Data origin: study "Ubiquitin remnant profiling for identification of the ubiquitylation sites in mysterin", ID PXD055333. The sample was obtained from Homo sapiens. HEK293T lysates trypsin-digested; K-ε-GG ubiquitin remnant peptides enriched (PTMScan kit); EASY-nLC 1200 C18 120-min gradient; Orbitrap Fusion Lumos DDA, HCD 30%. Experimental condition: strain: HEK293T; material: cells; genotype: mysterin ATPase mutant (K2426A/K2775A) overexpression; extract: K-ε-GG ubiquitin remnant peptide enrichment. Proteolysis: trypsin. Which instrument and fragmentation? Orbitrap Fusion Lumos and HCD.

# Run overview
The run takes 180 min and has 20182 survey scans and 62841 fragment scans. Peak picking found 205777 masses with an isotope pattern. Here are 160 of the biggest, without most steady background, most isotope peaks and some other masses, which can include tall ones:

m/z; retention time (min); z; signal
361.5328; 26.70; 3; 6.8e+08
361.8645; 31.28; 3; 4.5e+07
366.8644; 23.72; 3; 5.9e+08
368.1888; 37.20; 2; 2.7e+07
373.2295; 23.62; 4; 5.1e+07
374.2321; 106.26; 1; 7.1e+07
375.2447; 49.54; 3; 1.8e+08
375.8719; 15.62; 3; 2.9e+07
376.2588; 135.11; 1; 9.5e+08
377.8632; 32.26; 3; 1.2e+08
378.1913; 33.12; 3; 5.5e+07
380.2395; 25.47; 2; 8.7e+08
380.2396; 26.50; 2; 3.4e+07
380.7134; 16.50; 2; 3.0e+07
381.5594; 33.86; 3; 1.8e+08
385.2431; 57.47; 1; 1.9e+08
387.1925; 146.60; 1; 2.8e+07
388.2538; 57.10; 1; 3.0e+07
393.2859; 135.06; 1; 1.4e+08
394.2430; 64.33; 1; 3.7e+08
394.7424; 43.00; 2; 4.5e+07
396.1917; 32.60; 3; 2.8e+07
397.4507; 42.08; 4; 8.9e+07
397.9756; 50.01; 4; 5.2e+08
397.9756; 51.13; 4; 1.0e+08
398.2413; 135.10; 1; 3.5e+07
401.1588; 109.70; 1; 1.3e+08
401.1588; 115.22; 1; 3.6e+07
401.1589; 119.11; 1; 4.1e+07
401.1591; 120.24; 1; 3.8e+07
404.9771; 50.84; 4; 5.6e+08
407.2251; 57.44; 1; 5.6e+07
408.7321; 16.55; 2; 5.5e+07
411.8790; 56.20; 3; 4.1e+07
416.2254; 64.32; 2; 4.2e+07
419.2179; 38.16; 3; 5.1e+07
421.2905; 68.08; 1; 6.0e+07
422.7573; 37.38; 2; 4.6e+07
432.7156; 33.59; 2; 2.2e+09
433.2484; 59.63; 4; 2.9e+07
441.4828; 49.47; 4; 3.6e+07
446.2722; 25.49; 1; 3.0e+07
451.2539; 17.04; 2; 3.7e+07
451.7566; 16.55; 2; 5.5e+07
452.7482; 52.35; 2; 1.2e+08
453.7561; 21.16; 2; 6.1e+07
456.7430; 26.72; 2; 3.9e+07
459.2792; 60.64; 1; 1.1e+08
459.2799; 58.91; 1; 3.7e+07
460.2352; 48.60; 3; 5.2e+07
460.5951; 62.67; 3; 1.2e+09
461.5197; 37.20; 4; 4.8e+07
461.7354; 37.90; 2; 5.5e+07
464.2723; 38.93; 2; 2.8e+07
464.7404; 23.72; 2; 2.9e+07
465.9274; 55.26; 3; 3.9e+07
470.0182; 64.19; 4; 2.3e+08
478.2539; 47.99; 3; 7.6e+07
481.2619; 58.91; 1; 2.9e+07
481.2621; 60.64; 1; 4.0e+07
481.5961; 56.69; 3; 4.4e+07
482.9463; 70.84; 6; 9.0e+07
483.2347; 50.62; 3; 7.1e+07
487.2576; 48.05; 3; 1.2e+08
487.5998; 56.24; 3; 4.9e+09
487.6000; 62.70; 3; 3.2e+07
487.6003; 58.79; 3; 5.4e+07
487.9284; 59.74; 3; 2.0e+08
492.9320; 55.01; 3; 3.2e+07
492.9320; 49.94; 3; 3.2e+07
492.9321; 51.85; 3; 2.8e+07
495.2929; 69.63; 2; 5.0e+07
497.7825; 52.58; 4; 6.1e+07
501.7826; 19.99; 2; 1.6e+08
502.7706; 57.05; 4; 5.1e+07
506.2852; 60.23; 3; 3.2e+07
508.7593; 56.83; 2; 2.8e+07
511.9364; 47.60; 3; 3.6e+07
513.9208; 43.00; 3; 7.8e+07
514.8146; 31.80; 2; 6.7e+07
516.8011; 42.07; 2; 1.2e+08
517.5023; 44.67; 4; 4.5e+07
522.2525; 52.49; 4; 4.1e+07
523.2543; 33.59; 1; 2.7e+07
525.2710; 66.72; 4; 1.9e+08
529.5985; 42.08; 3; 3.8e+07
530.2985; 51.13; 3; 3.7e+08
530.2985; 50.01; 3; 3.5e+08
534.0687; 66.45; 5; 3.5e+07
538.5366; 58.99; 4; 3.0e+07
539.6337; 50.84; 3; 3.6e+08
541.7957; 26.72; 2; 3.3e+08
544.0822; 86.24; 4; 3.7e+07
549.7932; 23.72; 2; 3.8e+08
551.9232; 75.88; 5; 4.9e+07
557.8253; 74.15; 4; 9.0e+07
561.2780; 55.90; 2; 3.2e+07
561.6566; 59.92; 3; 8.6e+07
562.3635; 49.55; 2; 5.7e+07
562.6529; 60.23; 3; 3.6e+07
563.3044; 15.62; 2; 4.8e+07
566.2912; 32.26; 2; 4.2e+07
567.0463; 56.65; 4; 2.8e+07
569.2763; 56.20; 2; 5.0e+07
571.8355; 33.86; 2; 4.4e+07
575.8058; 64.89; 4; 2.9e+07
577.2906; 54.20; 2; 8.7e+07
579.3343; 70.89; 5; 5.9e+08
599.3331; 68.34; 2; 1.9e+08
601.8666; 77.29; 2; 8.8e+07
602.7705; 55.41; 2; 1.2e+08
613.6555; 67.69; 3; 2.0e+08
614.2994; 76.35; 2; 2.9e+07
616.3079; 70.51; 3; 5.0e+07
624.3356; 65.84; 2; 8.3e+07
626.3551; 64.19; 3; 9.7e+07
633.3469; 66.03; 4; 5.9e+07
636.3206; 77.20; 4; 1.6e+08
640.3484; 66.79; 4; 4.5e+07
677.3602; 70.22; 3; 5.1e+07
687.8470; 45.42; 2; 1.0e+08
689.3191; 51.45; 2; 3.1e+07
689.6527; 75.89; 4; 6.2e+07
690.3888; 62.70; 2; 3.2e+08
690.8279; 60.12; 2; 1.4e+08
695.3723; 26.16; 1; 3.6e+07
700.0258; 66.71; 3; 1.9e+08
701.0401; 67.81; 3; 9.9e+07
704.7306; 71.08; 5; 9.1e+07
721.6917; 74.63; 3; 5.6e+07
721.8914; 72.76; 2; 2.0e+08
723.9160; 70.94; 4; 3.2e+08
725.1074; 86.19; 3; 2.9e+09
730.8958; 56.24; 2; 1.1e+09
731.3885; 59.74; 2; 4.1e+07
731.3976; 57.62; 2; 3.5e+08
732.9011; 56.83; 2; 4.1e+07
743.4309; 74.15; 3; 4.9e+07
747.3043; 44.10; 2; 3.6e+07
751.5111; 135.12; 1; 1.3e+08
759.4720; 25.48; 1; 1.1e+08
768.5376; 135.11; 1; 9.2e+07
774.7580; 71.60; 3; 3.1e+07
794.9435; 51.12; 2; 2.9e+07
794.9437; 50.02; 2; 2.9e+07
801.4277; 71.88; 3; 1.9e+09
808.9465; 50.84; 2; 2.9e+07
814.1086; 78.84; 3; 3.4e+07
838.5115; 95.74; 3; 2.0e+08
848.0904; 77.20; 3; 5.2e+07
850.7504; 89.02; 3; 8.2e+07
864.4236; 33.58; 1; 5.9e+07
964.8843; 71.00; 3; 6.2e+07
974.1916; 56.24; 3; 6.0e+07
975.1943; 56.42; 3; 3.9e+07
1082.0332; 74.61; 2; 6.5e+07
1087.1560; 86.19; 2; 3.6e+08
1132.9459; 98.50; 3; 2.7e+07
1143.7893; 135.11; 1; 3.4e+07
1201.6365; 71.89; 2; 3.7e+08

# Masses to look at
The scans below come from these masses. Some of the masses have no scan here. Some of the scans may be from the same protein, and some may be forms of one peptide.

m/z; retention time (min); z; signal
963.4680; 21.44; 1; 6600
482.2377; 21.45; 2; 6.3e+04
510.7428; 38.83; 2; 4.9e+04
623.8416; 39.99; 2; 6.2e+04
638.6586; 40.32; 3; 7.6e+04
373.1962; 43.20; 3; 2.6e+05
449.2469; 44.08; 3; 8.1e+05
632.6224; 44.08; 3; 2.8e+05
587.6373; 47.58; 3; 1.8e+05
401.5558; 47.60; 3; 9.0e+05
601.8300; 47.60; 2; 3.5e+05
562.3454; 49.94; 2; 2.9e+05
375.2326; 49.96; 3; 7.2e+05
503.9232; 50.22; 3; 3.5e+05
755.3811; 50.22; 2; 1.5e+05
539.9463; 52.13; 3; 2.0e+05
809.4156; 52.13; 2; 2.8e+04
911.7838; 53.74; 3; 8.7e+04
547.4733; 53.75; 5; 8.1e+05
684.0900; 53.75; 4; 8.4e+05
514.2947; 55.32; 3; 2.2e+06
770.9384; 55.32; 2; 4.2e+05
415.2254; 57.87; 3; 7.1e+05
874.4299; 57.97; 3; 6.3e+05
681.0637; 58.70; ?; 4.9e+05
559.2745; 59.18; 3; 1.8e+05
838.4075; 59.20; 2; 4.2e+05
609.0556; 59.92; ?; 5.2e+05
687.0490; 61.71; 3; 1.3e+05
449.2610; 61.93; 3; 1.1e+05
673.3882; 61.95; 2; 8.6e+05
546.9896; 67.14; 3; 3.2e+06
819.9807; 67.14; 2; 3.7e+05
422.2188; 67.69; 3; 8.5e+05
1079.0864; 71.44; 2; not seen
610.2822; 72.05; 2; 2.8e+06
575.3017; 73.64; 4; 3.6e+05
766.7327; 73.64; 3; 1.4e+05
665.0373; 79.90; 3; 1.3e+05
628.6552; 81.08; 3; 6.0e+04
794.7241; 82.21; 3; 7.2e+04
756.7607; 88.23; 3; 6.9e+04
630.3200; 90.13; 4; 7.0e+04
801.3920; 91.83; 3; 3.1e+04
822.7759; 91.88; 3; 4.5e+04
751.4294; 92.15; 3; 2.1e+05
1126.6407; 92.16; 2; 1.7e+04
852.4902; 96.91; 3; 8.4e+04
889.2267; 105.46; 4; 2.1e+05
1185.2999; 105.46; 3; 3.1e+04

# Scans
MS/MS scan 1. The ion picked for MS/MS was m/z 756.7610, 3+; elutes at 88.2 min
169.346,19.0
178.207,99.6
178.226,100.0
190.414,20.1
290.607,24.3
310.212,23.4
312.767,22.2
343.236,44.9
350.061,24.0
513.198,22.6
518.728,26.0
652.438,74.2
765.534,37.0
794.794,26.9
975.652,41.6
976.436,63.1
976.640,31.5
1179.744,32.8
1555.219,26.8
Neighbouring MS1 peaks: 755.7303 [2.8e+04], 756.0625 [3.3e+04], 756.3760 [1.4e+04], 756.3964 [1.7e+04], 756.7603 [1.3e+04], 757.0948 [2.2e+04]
Matched peaks: 343.24 -> y3, 652.44 -> y6, 765.53 -> y7, 975.65 -> y9, 1179.74 -> y11, 976.44 -> b7, 310.21 -> int(PIV)
Interpretation: TK[GG]VM[Oxidation]QEEIFGPILPIVPVK
Reliability: 0.90
Other possibilities: nothing close
Protein: Aldehyde dehydrogenase family 3 member A2 (ALDH3A2, P51648)

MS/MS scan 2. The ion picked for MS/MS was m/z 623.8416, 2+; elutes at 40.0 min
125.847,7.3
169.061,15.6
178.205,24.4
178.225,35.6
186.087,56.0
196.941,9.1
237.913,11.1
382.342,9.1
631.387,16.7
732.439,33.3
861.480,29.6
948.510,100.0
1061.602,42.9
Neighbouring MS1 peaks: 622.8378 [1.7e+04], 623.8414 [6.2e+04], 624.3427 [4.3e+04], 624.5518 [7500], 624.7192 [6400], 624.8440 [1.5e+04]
Matched peaks: 631.39 -> y4, 732.44 -> y5, 861.48 -> y6, 948.51 -> y7, 1061.60 -> y8, 186.09 -> b2, 169.06 -> b2-NH3
Interpretation: GQISETLK[GG]TR
Reliability: 0.99
Other possibilities: nothing close
Protein: Hexokinase-1 (HK1, P19367)

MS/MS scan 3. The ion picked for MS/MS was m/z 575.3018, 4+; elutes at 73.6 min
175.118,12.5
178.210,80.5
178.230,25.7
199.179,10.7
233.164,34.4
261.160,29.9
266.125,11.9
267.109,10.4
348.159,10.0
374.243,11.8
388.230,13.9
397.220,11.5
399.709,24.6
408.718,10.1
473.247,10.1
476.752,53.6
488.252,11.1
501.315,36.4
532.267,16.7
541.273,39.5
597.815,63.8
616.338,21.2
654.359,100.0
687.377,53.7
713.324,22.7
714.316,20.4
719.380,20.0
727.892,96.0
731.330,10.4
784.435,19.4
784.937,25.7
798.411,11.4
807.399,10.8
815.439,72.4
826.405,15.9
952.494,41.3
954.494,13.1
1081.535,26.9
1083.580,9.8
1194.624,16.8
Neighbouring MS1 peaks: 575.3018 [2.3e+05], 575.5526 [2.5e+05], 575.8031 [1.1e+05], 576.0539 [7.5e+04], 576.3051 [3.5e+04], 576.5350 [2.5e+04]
Matched peaks: 175.12 -> y1, 388.23 -> y3, 501.32 -> y4, 616.34 -> y5, 687.38 -> y6, 815.44 -> y7, 952.49 -> y8, 476.75 -> y8++, 1081.54 -> y9, 541.27 -> y9++, 1194.62 -> y10, 597.82 -> y10++, 654.36 -> y11++, 727.89 -> y12++, 784.44 -> y13++, 731.33 -> b6, 798.41 -> y7-NH3, 399.71 -> y7-NH3++, 532.27 -> y9-H2O++, 719.38 -> y12-NH3++, 713.32 -> b6-H2O, 826.41 -> b7-H2O, 233.16 -> int(LF-CO), 261.16 -> int(LF), 266.13 -> int(HQ), 267.11 -> int(EH), 374.24 -> int(LFL), 784.94 -> y13++ isotope
Interpretation: QDSK[GG]SALFLLEHQADINVR
Reliability: 0.99
Other possibilities: nothing close
Protein: Rabankyrin-5 (ANKFY1, Q9P2R3)

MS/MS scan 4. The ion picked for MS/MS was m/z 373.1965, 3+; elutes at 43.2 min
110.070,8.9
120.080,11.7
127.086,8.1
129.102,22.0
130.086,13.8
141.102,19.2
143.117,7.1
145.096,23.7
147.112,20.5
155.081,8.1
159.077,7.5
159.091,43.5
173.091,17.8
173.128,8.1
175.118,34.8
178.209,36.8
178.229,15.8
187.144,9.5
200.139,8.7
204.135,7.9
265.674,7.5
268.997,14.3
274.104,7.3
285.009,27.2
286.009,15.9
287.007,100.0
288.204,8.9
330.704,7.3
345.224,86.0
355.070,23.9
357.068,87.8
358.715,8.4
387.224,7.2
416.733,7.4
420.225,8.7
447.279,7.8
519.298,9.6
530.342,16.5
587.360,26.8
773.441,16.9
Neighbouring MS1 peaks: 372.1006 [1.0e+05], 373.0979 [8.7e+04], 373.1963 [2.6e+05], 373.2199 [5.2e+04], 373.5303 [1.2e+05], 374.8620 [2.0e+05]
Matched peaks: 175.12 -> y1, 288.20 -> y2, 345.22 -> y3, 587.36 -> y4, 773.44 -> y5, 387.22 -> y5++, 173.09 -> b2, 155.08 -> b2-H2O, 145.10 -> a2, 274.10 -> int(TGD), 159.09 -> imm W
Interpretation: ATGDWK[GG]GLR
Reliability: 0.99
Other possibilities: nothing close
Protein: Large ribosomal subunit protein uL11 (RPL12, P30050)

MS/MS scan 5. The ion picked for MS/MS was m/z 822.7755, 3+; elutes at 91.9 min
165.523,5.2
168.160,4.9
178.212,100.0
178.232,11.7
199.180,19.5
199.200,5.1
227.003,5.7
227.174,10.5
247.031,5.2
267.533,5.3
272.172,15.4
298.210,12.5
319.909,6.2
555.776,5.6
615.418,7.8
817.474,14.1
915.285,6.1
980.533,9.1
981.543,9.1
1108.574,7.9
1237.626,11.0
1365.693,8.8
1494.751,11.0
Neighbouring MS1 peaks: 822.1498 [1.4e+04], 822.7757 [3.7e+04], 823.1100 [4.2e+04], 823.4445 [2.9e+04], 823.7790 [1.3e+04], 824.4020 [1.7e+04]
Matched peaks: 615.42 -> y4, 817.47 -> y6, 980.53 -> y7, 1237.63 -> y9, 1365.69 -> y10, 1494.75 -> y11, 227.17 -> b2, 298.21 -> b3, 199.18 -> a2, 981.54 -> y7 isotope
Interpretation: LLAIVADLYEQEQYSDLK[GG]IK
Reliability: 0.90
Other possibilities: nothing close
Protein: Rabankyrin-5 (ANKFY1, Q9P2R3)

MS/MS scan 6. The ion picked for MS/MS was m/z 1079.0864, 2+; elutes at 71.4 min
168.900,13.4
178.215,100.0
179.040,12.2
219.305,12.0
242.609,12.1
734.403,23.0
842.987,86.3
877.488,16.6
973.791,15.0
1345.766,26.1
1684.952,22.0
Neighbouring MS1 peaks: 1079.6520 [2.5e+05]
Matched peaks: 734.40 -> y7, 1345.77 -> y13, 1684.95 -> y15, 842.99 -> y15++, 877.49 -> y16-H2O++
Interpretation: AWAGSPK[GG]GTIQVITQGTSLK
Reliability: 0.60
Other possibilities: nothing close
Protein: D-3-phosphoglycerate dehydrogenase (PHGDH, O43175), if the peptide is right

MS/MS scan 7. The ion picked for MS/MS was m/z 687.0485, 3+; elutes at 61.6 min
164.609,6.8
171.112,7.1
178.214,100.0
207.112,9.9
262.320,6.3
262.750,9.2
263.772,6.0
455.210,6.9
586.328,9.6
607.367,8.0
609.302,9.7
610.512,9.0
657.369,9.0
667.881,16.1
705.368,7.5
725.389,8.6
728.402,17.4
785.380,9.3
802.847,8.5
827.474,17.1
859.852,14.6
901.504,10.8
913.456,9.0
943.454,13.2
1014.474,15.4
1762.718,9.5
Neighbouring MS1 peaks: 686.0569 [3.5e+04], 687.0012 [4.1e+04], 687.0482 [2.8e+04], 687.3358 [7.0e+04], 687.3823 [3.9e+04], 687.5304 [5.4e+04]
Matched peaks: 586.33 -> y5, 657.37 -> y6, 728.40 -> y7, 827.47 -> y8, 667.88 -> y12++, 725.39 -> b7, 171.11 -> a2
Interpretation: TPQSPTLPPAK[GG]VAAPNLSR
Reliability: 0.90
Other possibilities: nothing close
Protein: Coxsackievirus and adenovirus receptor (CXADR, P78310)

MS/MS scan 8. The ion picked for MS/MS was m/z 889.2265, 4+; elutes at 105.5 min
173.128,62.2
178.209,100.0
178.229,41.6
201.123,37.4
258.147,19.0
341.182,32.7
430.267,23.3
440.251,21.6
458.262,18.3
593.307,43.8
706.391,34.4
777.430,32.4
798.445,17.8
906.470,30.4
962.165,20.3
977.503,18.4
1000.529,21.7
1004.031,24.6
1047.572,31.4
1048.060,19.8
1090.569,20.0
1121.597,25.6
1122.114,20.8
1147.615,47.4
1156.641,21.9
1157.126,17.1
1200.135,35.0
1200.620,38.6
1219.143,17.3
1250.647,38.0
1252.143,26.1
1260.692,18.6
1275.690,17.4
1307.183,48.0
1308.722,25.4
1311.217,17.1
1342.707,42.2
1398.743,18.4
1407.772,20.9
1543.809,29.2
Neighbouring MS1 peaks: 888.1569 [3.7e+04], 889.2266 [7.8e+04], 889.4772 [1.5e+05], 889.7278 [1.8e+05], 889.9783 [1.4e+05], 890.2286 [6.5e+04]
Matched peaks: 593.31 -> y5, 706.39 -> y6, 777.43 -> y7, 906.47 -> y8, 977.50 -> y9, 1147.62 -> y11, 1260.69 -> y12, 1543.81 -> y14, 1004.03 -> y18++, 1047.57 -> y19++, 1200.14 -> y22++, 1250.65 -> y23++, 1307.18 -> y24++, 1342.71 -> y25++, 201.12 -> b2, 458.26 -> b5, 341.18 -> b4-H2O, 440.25 -> b5-H2O, 173.13 -> a2, 430.27 -> a5, 258.15 -> int(TGV)
Interpretation: SLTGVVNAQALTSAFSPHTKPWIGLAEALGTLM[Oxidation]R
Reliability: 0.90
Other possibilities: nothing close
Protein: D-3-phosphoglycerate dehydrogenase (PHGDH, O43175)

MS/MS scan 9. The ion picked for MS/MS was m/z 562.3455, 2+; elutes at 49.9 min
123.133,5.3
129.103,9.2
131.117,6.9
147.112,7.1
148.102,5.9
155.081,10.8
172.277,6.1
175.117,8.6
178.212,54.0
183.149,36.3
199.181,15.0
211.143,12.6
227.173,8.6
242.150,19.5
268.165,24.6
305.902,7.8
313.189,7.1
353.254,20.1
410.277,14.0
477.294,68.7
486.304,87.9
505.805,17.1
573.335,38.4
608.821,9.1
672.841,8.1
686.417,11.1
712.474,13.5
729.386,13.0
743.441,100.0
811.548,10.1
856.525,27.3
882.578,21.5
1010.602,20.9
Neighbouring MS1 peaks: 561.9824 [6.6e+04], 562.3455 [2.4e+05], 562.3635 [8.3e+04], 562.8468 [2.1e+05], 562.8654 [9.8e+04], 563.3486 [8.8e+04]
Matched peaks: 147.11 -> y1, 486.30 -> y3, 573.34 -> y4, 686.42 -> y5, 743.44 -> y6, 856.53 -> y7, 477.29 -> y8++, 1010.60 -> y9, 505.81 -> y9++, 268.17 -> b3, 129.10 -> y1-H2O, 155.08 -> int(GP), 183.15 -> int(PL-CO), 211.14 -> int(PL)
Interpretation: IGPLGLSPK[GG]K
Reliability: 0.98
Other possibilities: nothing close
Protein: Large ribosomal subunit protein uL11 (RPL12, P30050)

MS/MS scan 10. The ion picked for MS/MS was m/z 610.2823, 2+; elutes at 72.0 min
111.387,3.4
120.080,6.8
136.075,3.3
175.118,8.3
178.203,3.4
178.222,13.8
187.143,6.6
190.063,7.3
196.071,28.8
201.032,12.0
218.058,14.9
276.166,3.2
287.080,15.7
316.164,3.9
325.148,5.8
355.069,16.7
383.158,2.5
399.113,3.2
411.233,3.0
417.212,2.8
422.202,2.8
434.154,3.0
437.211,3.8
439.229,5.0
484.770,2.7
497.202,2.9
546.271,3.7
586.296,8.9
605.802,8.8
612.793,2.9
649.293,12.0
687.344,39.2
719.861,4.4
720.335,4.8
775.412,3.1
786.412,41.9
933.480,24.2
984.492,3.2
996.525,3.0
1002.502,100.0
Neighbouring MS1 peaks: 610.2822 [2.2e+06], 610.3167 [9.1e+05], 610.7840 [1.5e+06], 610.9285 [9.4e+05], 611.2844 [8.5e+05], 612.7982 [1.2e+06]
Matched peaks: no ion series assigned
Interpretation: not identified

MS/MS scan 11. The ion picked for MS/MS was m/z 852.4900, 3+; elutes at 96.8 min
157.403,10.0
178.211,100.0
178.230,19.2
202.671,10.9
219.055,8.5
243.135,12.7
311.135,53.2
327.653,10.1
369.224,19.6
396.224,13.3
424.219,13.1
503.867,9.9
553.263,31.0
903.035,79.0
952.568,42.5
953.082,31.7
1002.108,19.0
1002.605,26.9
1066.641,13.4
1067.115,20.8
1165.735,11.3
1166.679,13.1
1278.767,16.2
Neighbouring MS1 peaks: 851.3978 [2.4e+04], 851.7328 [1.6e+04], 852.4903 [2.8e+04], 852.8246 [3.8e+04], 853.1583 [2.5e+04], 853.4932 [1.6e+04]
Matched peaks: 369.22 -> y3, 903.04 -> y16++, 952.57 -> y17++, 1002.11 -> y18++, 311.14 -> b3, 424.22 -> b4, 553.26 -> b5, 396.22 -> a4, 243.14 -> int(IE), 1002.61 -> y18++ isotope
Interpretation: [Gln->pyro-Glu]-QAQIEVVPSASALIIKALK[GG]EPPR
Reliability: 0.45
Other possibilities: [Gln->pyro-Glu]-QAQIEVVPSASALIIK[GG]ALKEPPR (prob. 0.45)
Protein: Large ribosomal subunit protein uL11 (RPL12, P30050)

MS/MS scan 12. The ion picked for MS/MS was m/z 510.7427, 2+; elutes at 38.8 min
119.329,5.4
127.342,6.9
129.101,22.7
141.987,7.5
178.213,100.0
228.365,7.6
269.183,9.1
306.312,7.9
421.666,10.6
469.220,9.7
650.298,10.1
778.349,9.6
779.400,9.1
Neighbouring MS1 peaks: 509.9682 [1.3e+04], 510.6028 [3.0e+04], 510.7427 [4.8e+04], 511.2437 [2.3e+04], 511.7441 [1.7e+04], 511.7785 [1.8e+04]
Matched peaks: 650.30 -> y5, 778.35 -> y6
Interpretation: ELQEQMSR
Reliability: 0.90
Other possibilities: nothing close
Protein: eIF5-mimic protein 2 (BZW1, Q7L1Q6)

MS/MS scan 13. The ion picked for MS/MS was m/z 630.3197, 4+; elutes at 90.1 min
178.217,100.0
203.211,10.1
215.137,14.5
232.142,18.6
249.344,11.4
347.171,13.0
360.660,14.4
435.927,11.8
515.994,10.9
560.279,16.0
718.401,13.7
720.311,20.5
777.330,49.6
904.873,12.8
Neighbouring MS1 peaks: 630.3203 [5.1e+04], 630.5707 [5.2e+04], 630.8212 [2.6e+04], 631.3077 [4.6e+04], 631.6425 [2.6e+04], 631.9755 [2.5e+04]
Matched peaks: 232.14 -> y2, 347.17 -> y3, 560.28 -> y5, 720.31 -> y6, 360.66 -> y6++, 777.33 -> y7, 215.14 -> a2
Interpretation: ELSGTIK[GG]EILGTAQSVGC[Carbamidomethyl]NVDGR
Reliability: 0.60
Other possibilities: nothing close
Protein: Large ribosomal subunit protein uL11 (RPL12, P30050), if the peptide is right

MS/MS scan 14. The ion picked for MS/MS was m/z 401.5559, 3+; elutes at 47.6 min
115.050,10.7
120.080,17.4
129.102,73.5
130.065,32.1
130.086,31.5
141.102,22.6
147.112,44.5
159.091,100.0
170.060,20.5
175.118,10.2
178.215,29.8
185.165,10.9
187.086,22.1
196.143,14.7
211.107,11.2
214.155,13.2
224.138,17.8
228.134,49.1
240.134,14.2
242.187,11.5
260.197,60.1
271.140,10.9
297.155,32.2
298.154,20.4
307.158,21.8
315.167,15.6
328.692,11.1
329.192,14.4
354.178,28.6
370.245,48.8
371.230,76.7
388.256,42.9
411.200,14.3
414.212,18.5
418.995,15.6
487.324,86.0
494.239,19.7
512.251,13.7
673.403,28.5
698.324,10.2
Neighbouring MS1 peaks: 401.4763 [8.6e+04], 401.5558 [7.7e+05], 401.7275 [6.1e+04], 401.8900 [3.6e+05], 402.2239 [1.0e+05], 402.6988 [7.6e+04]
Matched peaks: 147.11 -> y1, 260.20 -> y2, 388.26 -> y3, 487.32 -> y4, 673.40 -> y5, 129.10 -> y1-H2O, 130.09 -> y1-NH3, 242.19 -> y2-H2O, 370.25 -> y3-H2O, 371.23 -> y3-NH3, 328.69 -> y5-NH3++, 354.18 -> b2-H2O, 411.20 -> b3-H2O, 512.25 -> b4-H2O, 698.32 -> b5-H2O, 228.13 -> int(VQ), 414.21 -> int(WVQ), 159.09 -> imm W
Interpretation: EK[GG]GTWVQLK
Reliability: 0.99
Other possibilities: nothing close
Protein: Large ribosomal subunit protein eL21 (RPL21, P46778)

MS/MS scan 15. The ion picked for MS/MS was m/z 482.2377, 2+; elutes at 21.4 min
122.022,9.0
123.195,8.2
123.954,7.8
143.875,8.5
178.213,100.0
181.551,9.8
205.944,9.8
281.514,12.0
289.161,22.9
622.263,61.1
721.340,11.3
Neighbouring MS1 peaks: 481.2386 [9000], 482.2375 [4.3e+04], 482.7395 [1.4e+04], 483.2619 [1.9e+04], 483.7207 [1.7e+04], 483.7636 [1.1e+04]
Matched peaks: 289.16 -> y2, 622.26 -> y5, 721.34 -> y6
Interpretation: K[GG]VSMDNR
Reliability: 0.99
Other possibilities: nothing close
Protein: eIF5-mimic protein 2 (BZW1, Q7L1Q6)

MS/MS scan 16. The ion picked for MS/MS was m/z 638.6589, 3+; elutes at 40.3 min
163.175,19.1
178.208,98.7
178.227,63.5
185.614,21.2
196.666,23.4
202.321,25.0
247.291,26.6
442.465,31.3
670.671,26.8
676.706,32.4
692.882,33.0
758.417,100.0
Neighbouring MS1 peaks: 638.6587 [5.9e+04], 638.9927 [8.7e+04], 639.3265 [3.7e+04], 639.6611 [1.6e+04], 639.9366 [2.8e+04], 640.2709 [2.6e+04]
Matched peaks: 758.42 -> y7, 692.88 -> y11++
Interpretation: [Acetyl]-MNNQK[GG]QQKPTLSGQR
Reliability: 0.35
Other possibilities: [Acetyl]-MNNQKQQK[GG]PTLSGQR (prob. 0.25)
Protein: eIF5-mimic protein 2 (BZW1, Q7L1Q6), if the peptide is right

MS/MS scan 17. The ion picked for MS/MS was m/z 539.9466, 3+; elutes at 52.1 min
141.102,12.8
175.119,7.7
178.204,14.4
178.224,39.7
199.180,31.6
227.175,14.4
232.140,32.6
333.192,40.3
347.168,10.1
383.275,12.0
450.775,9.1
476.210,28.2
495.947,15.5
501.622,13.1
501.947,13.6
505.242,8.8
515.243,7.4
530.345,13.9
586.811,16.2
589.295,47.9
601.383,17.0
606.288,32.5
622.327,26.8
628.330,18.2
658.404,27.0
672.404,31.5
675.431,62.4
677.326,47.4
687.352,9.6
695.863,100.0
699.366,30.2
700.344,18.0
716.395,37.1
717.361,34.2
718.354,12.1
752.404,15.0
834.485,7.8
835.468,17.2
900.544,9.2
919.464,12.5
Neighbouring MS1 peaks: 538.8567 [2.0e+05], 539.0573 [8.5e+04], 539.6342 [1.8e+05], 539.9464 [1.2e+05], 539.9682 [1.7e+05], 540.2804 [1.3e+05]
Matched peaks: 333.19 -> y2, 505.24 -> y4, 606.29 -> y5, 677.33 -> y6, 919.46 -> y7, 515.24 -> b5, 628.33 -> b6, 699.37 -> b7
Interpretation: KVGDDIAK[GG]ATGDWK
Reliability: 0.99
Other possibilities: nothing close
Protein: Large ribosomal subunit protein uL11 (RPL12, P30050)

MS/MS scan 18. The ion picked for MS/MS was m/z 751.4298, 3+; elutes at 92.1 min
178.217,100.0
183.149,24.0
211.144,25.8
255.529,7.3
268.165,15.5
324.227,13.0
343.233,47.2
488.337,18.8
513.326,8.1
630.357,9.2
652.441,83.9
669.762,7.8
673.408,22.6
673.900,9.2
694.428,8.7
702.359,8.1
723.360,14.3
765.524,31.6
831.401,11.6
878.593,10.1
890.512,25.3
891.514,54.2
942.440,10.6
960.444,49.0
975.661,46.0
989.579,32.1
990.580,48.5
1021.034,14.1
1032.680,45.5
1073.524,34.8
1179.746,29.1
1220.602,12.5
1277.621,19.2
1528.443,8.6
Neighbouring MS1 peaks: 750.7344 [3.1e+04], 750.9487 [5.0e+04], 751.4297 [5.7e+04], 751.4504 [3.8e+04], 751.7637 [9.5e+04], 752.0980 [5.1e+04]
Against scan 1, this peptide measures about 15.99 Da lighter. The peaks in common include scan 1's y3, y6, y7, y9 and y11. Moved by the same mass: that scan's b7 to 960.44.
Matched peaks: 343.23 -> y3, 652.44 -> y6, 765.52 -> y7, 878.59 -> y8, 975.66 -> y9, 488.34 -> y9++, 1032.68 -> y10, 1179.75 -> y11, 702.36 -> b5, 831.40 -> b6, 960.44 -> b7, 1073.52 -> b8, 1220.60 -> b9, 1277.62 -> b10, 942.44 -> b7-H2O, 183.15 -> int(PI-CO), 211.14 -> int(PI), 268.17 -> int(GPI), 324.23 -> int(PIL)
Interpretation: TK[GG]VMQEEIFGPILPIVPVK
Reliability: 0.99
Other possibilities: nothing close
Protein: Aldehyde dehydrogenase family 3 member A2 (ALDH3A2, P51648)

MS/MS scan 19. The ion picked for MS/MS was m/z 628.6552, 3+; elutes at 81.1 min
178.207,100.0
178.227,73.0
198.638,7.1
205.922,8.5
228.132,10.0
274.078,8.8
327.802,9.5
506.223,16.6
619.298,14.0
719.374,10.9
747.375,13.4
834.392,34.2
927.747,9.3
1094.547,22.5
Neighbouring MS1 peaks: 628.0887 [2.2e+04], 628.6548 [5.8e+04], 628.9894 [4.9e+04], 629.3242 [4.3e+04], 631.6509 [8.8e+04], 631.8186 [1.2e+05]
Matched peaks: 506.22 -> y4, 619.30 -> y5, 747.38 -> y6, 834.39 -> y7, 1094.55 -> y9, 719.37 -> y11++
Interpretation: GIFETK[GG]FLSQIESDR
Reliability: 0.90
Other possibilities: nothing close
Protein: Hexokinase-1 (HK1, P19367) (or a close relative)

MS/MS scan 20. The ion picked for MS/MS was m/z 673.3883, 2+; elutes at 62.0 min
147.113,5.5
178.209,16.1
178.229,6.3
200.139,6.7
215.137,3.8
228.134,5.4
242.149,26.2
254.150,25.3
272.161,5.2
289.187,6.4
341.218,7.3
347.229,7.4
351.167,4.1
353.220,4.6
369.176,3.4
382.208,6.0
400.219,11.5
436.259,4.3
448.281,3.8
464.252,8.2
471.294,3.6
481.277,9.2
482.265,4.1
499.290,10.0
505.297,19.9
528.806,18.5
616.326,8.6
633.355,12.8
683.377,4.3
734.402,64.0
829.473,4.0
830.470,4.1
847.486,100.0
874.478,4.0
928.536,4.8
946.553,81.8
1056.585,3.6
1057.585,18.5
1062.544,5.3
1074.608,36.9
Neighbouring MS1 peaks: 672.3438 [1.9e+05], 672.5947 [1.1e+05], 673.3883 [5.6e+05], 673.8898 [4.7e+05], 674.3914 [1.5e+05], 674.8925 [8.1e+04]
Matched peaks: 147.11 -> y1, 347.23 -> y3, 448.28 -> y4, 505.30 -> y5, 633.36 -> y6, 734.40 -> y7, 847.49 -> y8, 946.55 -> y9, 1074.61 -> y10, 272.16 -> b3, 400.22 -> b4, 499.29 -> b5, 616.33 -> y6-NH3, 829.47 -> y8-H2O, 830.47 -> y8-NH3, 928.54 -> y9-H2O, 1057.59 -> y10-NH3, 528.81 -> y10-H2O++, 254.15 -> b3-H2O, 382.21 -> b4-H2O, 481.28 -> b5-H2O, 482.27 -> b5-NH3, 471.29 -> a5, 200.14 -> int(QV-CO), 215.14 -> int(TI), 228.13 -> int(QV), 242.15 -> int(IQ), 341.22 -> int(IQV)
Interpretation: GTIQVITQGTSLK
Reliability: 0.99
Other possibilities: nothing close
Protein: D-3-phosphoglycerate dehydrogenase (PHGDH, O43175)

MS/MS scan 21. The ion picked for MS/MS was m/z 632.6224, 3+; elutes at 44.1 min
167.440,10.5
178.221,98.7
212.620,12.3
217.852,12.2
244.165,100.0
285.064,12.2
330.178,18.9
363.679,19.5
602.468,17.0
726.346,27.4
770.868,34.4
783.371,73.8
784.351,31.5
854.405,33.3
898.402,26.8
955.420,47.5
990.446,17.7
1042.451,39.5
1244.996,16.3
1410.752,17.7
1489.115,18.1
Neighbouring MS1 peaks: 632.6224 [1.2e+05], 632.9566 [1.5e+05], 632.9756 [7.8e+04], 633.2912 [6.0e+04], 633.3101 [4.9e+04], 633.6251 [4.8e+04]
Matched peaks: 244.17 -> y2, 898.40 -> y8, 955.42 -> y9, 1042.45 -> y10, 330.18 -> b2, 726.35 -> b8, 363.68 -> b8++, 783.37 -> b9, 854.41 -> b10
Interpretation: K[GG]SPGGAGGGASGDGGFYDPK
Reliability: 0.90
Other possibilities: nothing close
Protein: Isoform Alpha of Nectin-2 (NECTIN2, Q92692-2)

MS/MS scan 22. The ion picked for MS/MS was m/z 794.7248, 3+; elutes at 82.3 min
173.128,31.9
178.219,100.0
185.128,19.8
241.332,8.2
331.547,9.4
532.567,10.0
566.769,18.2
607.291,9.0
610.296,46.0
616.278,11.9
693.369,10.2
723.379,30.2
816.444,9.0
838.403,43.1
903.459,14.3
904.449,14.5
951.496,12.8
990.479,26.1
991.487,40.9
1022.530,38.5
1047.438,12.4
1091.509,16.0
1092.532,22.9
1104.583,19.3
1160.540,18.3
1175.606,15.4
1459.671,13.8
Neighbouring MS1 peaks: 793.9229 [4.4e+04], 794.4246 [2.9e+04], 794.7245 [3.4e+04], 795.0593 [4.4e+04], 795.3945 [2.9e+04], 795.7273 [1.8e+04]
Matched peaks: 610.30 -> y6, 723.38 -> y7, 838.40 -> y8, 951.50 -> y9, 1022.53 -> y10, 1091.51 -> y20++, 904.45 -> y16-H2O++, 173.13 -> a2
Interpretation: SIPDGSEK[GG]GDFIALDLGGSSFR
Reliability: 0.90
Other possibilities: nothing close
Protein: Hexokinase-1 (HK1, P19367)

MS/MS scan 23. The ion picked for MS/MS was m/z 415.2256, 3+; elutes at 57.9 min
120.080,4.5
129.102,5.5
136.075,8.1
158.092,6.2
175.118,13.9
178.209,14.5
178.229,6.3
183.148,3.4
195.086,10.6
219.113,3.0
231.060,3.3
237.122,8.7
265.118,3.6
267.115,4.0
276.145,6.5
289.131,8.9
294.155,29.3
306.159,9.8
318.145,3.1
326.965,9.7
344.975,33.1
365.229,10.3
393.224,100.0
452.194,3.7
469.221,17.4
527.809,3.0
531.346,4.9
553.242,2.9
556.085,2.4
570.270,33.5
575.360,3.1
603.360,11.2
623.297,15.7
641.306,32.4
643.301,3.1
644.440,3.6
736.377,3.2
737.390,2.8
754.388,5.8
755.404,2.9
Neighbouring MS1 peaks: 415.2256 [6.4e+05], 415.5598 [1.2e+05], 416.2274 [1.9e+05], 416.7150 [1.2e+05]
Matched peaks: 175.12 -> y1, 306.16 -> y2, 469.22 -> y3, 570.27 -> y4, 641.31 -> y5, 754.39 -> y6, 195.09 -> b2, 294.16 -> b3, 393.22 -> b4, 603.36 -> b6, 158.09 -> y1-NH3, 289.13 -> y2-NH3, 452.19 -> y3-NH3, 553.24 -> y4-NH3, 623.30 -> y5-H2O, 736.38 -> y6-H2O, 276.15 -> b3-H2O, 365.23 -> a4, 237.12 -> int(TY-CO), 265.12 -> int(TY), 136.08 -> imm Y
Interpretation: HGVVPLATYMR
Reliability: 0.99
Other possibilities: nothing close
Protein: Large ribosomal subunit protein eL21 (RPL21, P46778)

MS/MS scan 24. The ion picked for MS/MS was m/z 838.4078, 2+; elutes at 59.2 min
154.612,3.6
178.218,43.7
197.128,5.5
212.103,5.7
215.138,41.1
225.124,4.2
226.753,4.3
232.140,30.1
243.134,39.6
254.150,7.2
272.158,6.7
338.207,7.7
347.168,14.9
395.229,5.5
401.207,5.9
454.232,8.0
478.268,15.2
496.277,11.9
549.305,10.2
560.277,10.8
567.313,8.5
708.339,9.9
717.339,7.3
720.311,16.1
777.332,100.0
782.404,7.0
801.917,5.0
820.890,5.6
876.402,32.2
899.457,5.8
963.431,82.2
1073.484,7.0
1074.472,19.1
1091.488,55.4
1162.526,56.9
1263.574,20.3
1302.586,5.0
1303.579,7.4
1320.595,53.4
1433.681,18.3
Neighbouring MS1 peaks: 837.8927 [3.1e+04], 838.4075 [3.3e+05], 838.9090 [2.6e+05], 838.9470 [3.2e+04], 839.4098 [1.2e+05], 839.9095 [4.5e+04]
Matched peaks: 232.14 -> y2, 347.17 -> y3, 560.28 -> y5, 720.31 -> y6, 777.33 -> y7, 876.40 -> y8, 963.43 -> y9, 1091.49 -> y10, 1162.53 -> y11, 1263.57 -> y12, 1320.60 -> y13, 1433.68 -> y14, 717.34 -> y14++, 243.13 -> b2, 1073.48 -> y10-H2O, 1074.47 -> y10-NH3, 1302.59 -> y13-H2O, 1303.58 -> y13-NH3, 708.34 -> y14-H2O++, 225.12 -> b2-H2O, 338.21 -> b3-H2O, 395.23 -> b4-H2O, 496.28 -> b5-H2O, 567.31 -> b6-H2O, 782.40 -> b8-H2O, 215.14 -> a2
Interpretation: EILGTAQSVGC[Carbamidomethyl]NVDGR
Reliability: 0.99
Other possibilities: nothing close
Protein: Large ribosomal subunit protein uL11 (RPL12, P30050)

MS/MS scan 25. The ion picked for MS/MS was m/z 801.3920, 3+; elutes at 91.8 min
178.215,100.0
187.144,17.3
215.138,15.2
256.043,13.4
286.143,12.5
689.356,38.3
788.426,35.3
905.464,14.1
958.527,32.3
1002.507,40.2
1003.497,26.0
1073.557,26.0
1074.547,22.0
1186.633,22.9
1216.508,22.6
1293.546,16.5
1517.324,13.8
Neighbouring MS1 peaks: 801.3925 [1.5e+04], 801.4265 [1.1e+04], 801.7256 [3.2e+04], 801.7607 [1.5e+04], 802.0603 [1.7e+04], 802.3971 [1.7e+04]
Matched peaks: 689.36 -> y6, 788.43 -> y7, 958.53 -> y9, 1073.56 -> y10, 1186.63 -> y11, 1216.51 -> b9
Interpretation: GK[GG]WNPDC[Carbamidomethyl]LMIDGLVSQLGER
Reliability: 0.90
Other possibilities: nothing close
Protein: Protein ELYS (AHCTF1, Q8WYP5)

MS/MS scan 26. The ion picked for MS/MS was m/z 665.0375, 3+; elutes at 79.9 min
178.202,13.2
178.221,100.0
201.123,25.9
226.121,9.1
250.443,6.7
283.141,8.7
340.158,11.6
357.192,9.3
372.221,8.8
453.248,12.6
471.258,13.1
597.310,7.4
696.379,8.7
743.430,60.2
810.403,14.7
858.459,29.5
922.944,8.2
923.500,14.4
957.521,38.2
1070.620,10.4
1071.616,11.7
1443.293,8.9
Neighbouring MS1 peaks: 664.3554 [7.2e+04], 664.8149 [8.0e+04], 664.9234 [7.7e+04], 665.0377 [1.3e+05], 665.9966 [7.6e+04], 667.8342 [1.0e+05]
Matched peaks: 743.43 -> y7, 372.22 -> y7++, 858.46 -> y8, 957.52 -> y9, 1070.62 -> y10, 471.26 -> b3, 696.38 -> b5, 810.40 -> b6, 923.50 -> b7, 453.25 -> b3-H2O, 201.12 -> a2, 226.12 -> int(PQ), 1071.62 -> y10 isotope
Interpretation: DIK[GG]PQNLLVDPDTAVLK
Reliability: 0.90
Other possibilities: nothing close
Protein: Glycogen synthase kinase-3 alpha (GSK3A, P49840)

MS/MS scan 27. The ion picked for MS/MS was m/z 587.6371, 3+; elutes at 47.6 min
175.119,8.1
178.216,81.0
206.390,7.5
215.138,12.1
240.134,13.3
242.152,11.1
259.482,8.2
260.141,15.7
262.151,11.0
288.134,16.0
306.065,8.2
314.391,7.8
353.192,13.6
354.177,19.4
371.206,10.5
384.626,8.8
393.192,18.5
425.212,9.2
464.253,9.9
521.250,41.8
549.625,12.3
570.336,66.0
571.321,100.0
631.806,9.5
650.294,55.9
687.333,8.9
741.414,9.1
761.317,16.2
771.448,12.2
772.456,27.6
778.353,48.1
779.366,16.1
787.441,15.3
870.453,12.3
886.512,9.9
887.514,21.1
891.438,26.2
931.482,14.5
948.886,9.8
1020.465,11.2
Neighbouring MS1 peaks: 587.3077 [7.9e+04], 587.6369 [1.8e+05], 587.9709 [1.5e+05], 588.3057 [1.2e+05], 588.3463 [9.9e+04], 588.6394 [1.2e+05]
Matched peaks: 175.12 -> y1, 262.15 -> y2, 393.19 -> y3, 521.25 -> y4, 650.29 -> y5, 778.35 -> y6, 891.44 -> y7, 1020.47 -> y8, 631.81 -> y9++, 741.41 -> b5, 761.32 -> y6-NH3, 687.33 -> y10-NH3++, 240.13 -> b2-H2O
Interpretation: KELQK[GG]ELQEQMSR
Reliability: 0.85
Other possibilities: K[GG]ELQKELQEQMSR (prob. 0.15)
Protein: eIF5-mimic protein 2 (BZW1, Q7L1Q6)

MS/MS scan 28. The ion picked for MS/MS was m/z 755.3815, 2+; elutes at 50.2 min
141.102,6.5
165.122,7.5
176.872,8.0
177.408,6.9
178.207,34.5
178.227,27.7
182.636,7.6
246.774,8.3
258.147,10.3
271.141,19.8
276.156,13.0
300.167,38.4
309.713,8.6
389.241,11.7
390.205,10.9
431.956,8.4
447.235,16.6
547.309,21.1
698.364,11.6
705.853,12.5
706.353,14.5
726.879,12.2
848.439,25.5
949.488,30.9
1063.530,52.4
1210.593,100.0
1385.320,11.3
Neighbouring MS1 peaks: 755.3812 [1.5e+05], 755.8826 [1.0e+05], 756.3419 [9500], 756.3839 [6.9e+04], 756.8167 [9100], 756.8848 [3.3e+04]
Matched peaks: 276.16 -> y2, 389.24 -> y3, 547.31 -> y5, 848.44 -> y8, 949.49 -> y9, 1063.53 -> y10, 1210.59 -> y11, 726.88 -> y12++, 300.17 -> b2, 447.24 -> b3, 258.15 -> y2-H2O
Interpretation: GK[GG]FNTSDVSAIEK
Reliability: 0.99
Other possibilities: nothing close
Protein: Hexokinase-1 (HK1, P19367)

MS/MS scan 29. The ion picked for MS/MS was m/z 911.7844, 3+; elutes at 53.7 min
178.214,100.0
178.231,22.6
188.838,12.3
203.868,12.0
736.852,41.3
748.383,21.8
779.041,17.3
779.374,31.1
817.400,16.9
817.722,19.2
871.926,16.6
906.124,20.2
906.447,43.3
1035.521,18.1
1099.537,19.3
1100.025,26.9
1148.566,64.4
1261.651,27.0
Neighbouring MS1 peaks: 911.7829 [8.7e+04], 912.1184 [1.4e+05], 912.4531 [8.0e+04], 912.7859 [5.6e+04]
Matched peaks: 1148.57 -> y10, 1261.65 -> y11, 748.38 -> y13++, 1099.54 -> y19++, 779.37 -> b7, 736.85 -> b13++
Interpretation: ALVDHENVISC[Carbamidomethyl]PHLGASTK[GG]EAQSR
Reliability: 0.90
Other possibilities: nothing close
Protein: D-3-phosphoglycerate dehydrogenase (PHGDH, O43175)

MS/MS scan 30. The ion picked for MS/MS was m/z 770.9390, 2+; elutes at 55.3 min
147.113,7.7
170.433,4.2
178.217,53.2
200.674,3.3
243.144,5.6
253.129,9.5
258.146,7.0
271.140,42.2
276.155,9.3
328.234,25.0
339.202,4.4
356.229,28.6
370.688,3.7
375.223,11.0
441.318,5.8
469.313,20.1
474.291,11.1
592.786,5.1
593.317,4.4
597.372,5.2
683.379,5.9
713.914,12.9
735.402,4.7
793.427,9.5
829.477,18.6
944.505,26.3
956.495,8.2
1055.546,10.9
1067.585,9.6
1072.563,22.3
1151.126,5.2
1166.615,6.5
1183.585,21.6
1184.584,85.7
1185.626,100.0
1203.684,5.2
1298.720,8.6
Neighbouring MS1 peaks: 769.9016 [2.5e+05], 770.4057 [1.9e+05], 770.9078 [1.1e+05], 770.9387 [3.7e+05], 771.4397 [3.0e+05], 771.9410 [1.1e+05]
Matched peaks: 147.11 -> y1, 276.16 -> y2, 375.22 -> y3, 474.29 -> y4, 829.48 -> y8, 944.51 -> y9, 1072.56 -> y10, 1298.72 -> y12, 356.23 -> b2, 469.31 -> b3, 597.37 -> b4, 1067.59 -> b9, 258.15 -> y2-H2O, 1055.55 -> y10-NH3, 339.20 -> b2-NH3, 328.23 -> a2, 441.32 -> a3
Interpretation: K[GG]ILQDGGLQVVEK
Reliability: 0.99
Other possibilities: nothing close
Protein: D-3-phosphoglycerate dehydrogenase (PHGDH, O43175)

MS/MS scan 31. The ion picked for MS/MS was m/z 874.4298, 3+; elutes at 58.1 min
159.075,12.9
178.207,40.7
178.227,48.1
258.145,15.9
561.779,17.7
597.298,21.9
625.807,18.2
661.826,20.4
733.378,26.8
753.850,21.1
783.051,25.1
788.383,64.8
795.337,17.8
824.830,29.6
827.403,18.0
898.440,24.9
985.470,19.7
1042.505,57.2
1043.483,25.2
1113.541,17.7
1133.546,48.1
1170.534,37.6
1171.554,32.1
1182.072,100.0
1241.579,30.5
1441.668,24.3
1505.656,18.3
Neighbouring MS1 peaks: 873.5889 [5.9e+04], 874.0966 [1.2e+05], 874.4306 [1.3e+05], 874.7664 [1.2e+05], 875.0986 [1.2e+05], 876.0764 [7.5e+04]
Matched peaks: no ion series assigned
Interpretation: no confident match

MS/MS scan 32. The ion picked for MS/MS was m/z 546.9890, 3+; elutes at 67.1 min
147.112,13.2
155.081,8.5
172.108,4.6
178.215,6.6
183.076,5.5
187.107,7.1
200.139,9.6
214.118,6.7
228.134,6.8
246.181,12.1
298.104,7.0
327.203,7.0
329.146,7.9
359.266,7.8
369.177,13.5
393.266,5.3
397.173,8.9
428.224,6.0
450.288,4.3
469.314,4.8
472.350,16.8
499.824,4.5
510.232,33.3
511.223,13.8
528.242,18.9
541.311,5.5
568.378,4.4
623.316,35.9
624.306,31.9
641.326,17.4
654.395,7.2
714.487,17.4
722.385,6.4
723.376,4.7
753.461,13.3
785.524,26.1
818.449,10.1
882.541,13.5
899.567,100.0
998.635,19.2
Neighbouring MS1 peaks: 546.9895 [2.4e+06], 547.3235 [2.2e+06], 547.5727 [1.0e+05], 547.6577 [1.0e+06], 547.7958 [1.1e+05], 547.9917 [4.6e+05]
Matched peaks: 147.11 -> y1, 246.18 -> y2, 359.27 -> y3, 472.35 -> y4, 714.49 -> y5, 785.52 -> y6, 393.27 -> y6++, 899.57 -> y7, 450.29 -> y7++, 998.64 -> y8, 499.82 -> y8++, 528.24 -> b5, 641.33 -> b6, 882.54 -> y7-NH3, 183.08 -> b2-NH3, 298.10 -> b3-NH3, 397.17 -> b4-NH3, 510.23 -> b5-H2O, 623.32 -> b6-H2O, 722.39 -> b7-H2O, 172.11 -> a2, 541.31 -> precursor-NH3+++, 200.14 -> int(NL-CO), 214.12 -> int(VN), 228.13 -> int(NL), 327.20 -> int(VNL), 329.15 -> int(DVN), 428.22 -> int(NAK[GG]), 469.31 -> int(K[GG]LL), 568.38 -> int(K[GG]LLV)
Interpretation: QADVNLVNAK[GG]LLVK
Reliability: 0.99
Other possibilities: nothing close
Protein: D-3-phosphoglycerate dehydrogenase (PHGDH, O43175)

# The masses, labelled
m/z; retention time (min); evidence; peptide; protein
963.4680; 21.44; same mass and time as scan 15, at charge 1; K[GG]VSMDNR; BZW1
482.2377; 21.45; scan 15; K[GG]VSMDNR; BZW1
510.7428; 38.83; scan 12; ELQEQMSR; BZW1
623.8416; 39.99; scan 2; GQISETLK[GG]TR; HK1
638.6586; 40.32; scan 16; [Acetyl]-MNNQK[GG]QQKPTLSGQR (only a guess); BZW1, if the peptide is right
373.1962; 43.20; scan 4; ATGDWK[GG]GLR; RPL12
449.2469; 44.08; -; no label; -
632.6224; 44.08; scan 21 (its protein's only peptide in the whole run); K[GG]SPGGAGGGASGDGGFYDPK; NECTIN2 (rests on one peptide)
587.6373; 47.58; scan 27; KELQK[GG]ELQEQMSR (site uncertain); BZW1
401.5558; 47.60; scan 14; EK[GG]GTWVQLK; RPL21
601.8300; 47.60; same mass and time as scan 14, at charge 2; EK[GG]GTWVQLK; RPL21
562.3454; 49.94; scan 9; IGPLGLSPK[GG]K; RPL12
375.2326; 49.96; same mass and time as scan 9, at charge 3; IGPLGLSPK[GG]K; RPL12
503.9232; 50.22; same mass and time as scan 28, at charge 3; GK[GG]FNTSDVSAIEK; HK1
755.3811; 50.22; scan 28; GK[GG]FNTSDVSAIEK; HK1
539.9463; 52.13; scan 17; KVGDDIAK[GG]ATGDWK; RPL12
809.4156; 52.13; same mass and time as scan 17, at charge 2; KVGDDIAK[GG]ATGDWK; RPL12
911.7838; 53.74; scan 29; ALVDHENVISC[Carbamidomethyl]PHLGASTK[GG]EAQSR; PHGDH
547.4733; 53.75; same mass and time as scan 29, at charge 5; ALVDHENVISC[Carbamidomethyl]PHLGASTK[GG]EAQSR; PHGDH
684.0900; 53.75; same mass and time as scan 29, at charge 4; ALVDHENVISC[Carbamidomethyl]PHLGASTK[GG]EAQSR; PHGDH
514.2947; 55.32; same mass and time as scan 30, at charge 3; K[GG]ILQDGGLQVVEK; PHGDH
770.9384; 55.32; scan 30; K[GG]ILQDGGLQVVEK; PHGDH
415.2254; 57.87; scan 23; HGVVPLATYMR; RPL21
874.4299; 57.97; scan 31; no label; -
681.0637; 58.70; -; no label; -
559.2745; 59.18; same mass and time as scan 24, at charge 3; EILGTAQSVGC[Carbamidomethyl]NVDGR; RPL12
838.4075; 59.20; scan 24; EILGTAQSVGC[Carbamidomethyl]NVDGR; RPL12
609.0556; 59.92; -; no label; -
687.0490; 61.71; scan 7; TPQSPTLPPAK[GG]VAAPNLSR; CXADR
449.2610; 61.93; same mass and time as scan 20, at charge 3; GTIQVITQGTSLK; PHGDH
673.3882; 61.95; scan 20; GTIQVITQGTSLK; PHGDH
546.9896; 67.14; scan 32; QADVNLVNAK[GG]LLVK; PHGDH
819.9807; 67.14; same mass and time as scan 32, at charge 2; QADVNLVNAK[GG]LLVK; PHGDH
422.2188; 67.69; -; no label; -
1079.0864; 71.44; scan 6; AWAGSPK[GG]GTIQVITQGTSLK (uncertain); PHGDH, if the peptide is right
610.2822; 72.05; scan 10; no label; -
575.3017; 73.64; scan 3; QDSK[GG]SALFLLEHQADINVR; ANKFY1
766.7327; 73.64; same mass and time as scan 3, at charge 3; QDSK[GG]SALFLLEHQADINVR; ANKFY1
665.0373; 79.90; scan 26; DIK[GG]PQNLLVDPDTAVLK; GSK3A
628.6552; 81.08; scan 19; GIFETK[GG]FLSQIESDR; HK1 (or a close relative)
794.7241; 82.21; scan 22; SIPDGSEK[GG]GDFIALDLGGSSFR; HK1
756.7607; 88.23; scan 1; TK[GG]VM[Oxidation]QEEIFGPILPIVPVK; ALDH3A2
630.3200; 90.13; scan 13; ELSGTIK[GG]EILGTAQSVGC[Carbamidomethyl]NVDGR (uncertain); RPL12, if the peptide is right
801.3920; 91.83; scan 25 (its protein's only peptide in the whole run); GK[GG]WNPDC[Carbamidomethyl]LMIDGLVSQLGER; AHCTF1 (rests on one peptide)
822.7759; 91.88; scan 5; LLAIVADLYEQEQYSDLK[GG]IK; ANKFY1
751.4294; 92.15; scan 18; TK[GG]VMQEEIFGPILPIVPVK; ALDH3A2
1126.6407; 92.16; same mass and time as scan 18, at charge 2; TK[GG]VMQEEIFGPILPIVPVK; ALDH3A2
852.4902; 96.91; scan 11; [Gln->pyro-Glu]-QAQIEVVPSASALIIKALK[GG]EPPR (site uncertain); RPL12
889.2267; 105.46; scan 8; SLTGVVNAQALTSAFSPHTKPWIGLAEALGTLM[Oxidation]R; PHGDH
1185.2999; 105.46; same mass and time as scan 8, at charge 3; SLTGVVNAQALTSAFSPHTKPWIGLAEALGTLM[Oxidation]R; PHGDH

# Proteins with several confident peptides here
- Scans 2, 19, 22 and 28: 4 peptides of Hexokinase-1 (HK1, P19367). These scans cover residues 70-91, 332-344 and 770-794 of its 917 residues. 1 of the peptides could also come from a close relative.
- Scans 3 and 5: 2 peptides of Rabankyrin-5 (ANKFY1, Q9P2R3). These scans cover residues 54-73 and 633-651 of its 1169 residues.
- Scans 4, 9, 11, 17 and 24: 5 peptides of Large ribosomal subunit protein uL11 (RPL12, P30050). These scans cover residues 32-57, 68-90 and 131-146 of its 165 residues. Scan 13 may belong here too.
- Scans 8, 20, 29, 30 and 32: 5 peptides of D-3-phosphoglycerate dehydrogenase (PHGDH, O43175). These scans cover residues 21-33, 271-294, 311-344, 352-364 and 385-398 of its 533 residues. Scan 6 may belong here too.
- Scans 12, 15 and 27: 3 peptides of eIF5-mimic protein 2 (BZW1, Q7L1Q6). These scans cover residues 208-214 and 255-267 of its 419 residues. Scan 16 may belong here too.
- Scans 14 and 23: 2 peptides of Large ribosomal subunit protein eL21 (RPL21, P46778). These scans cover residues 22-32 and 121-129 of its 160 residues.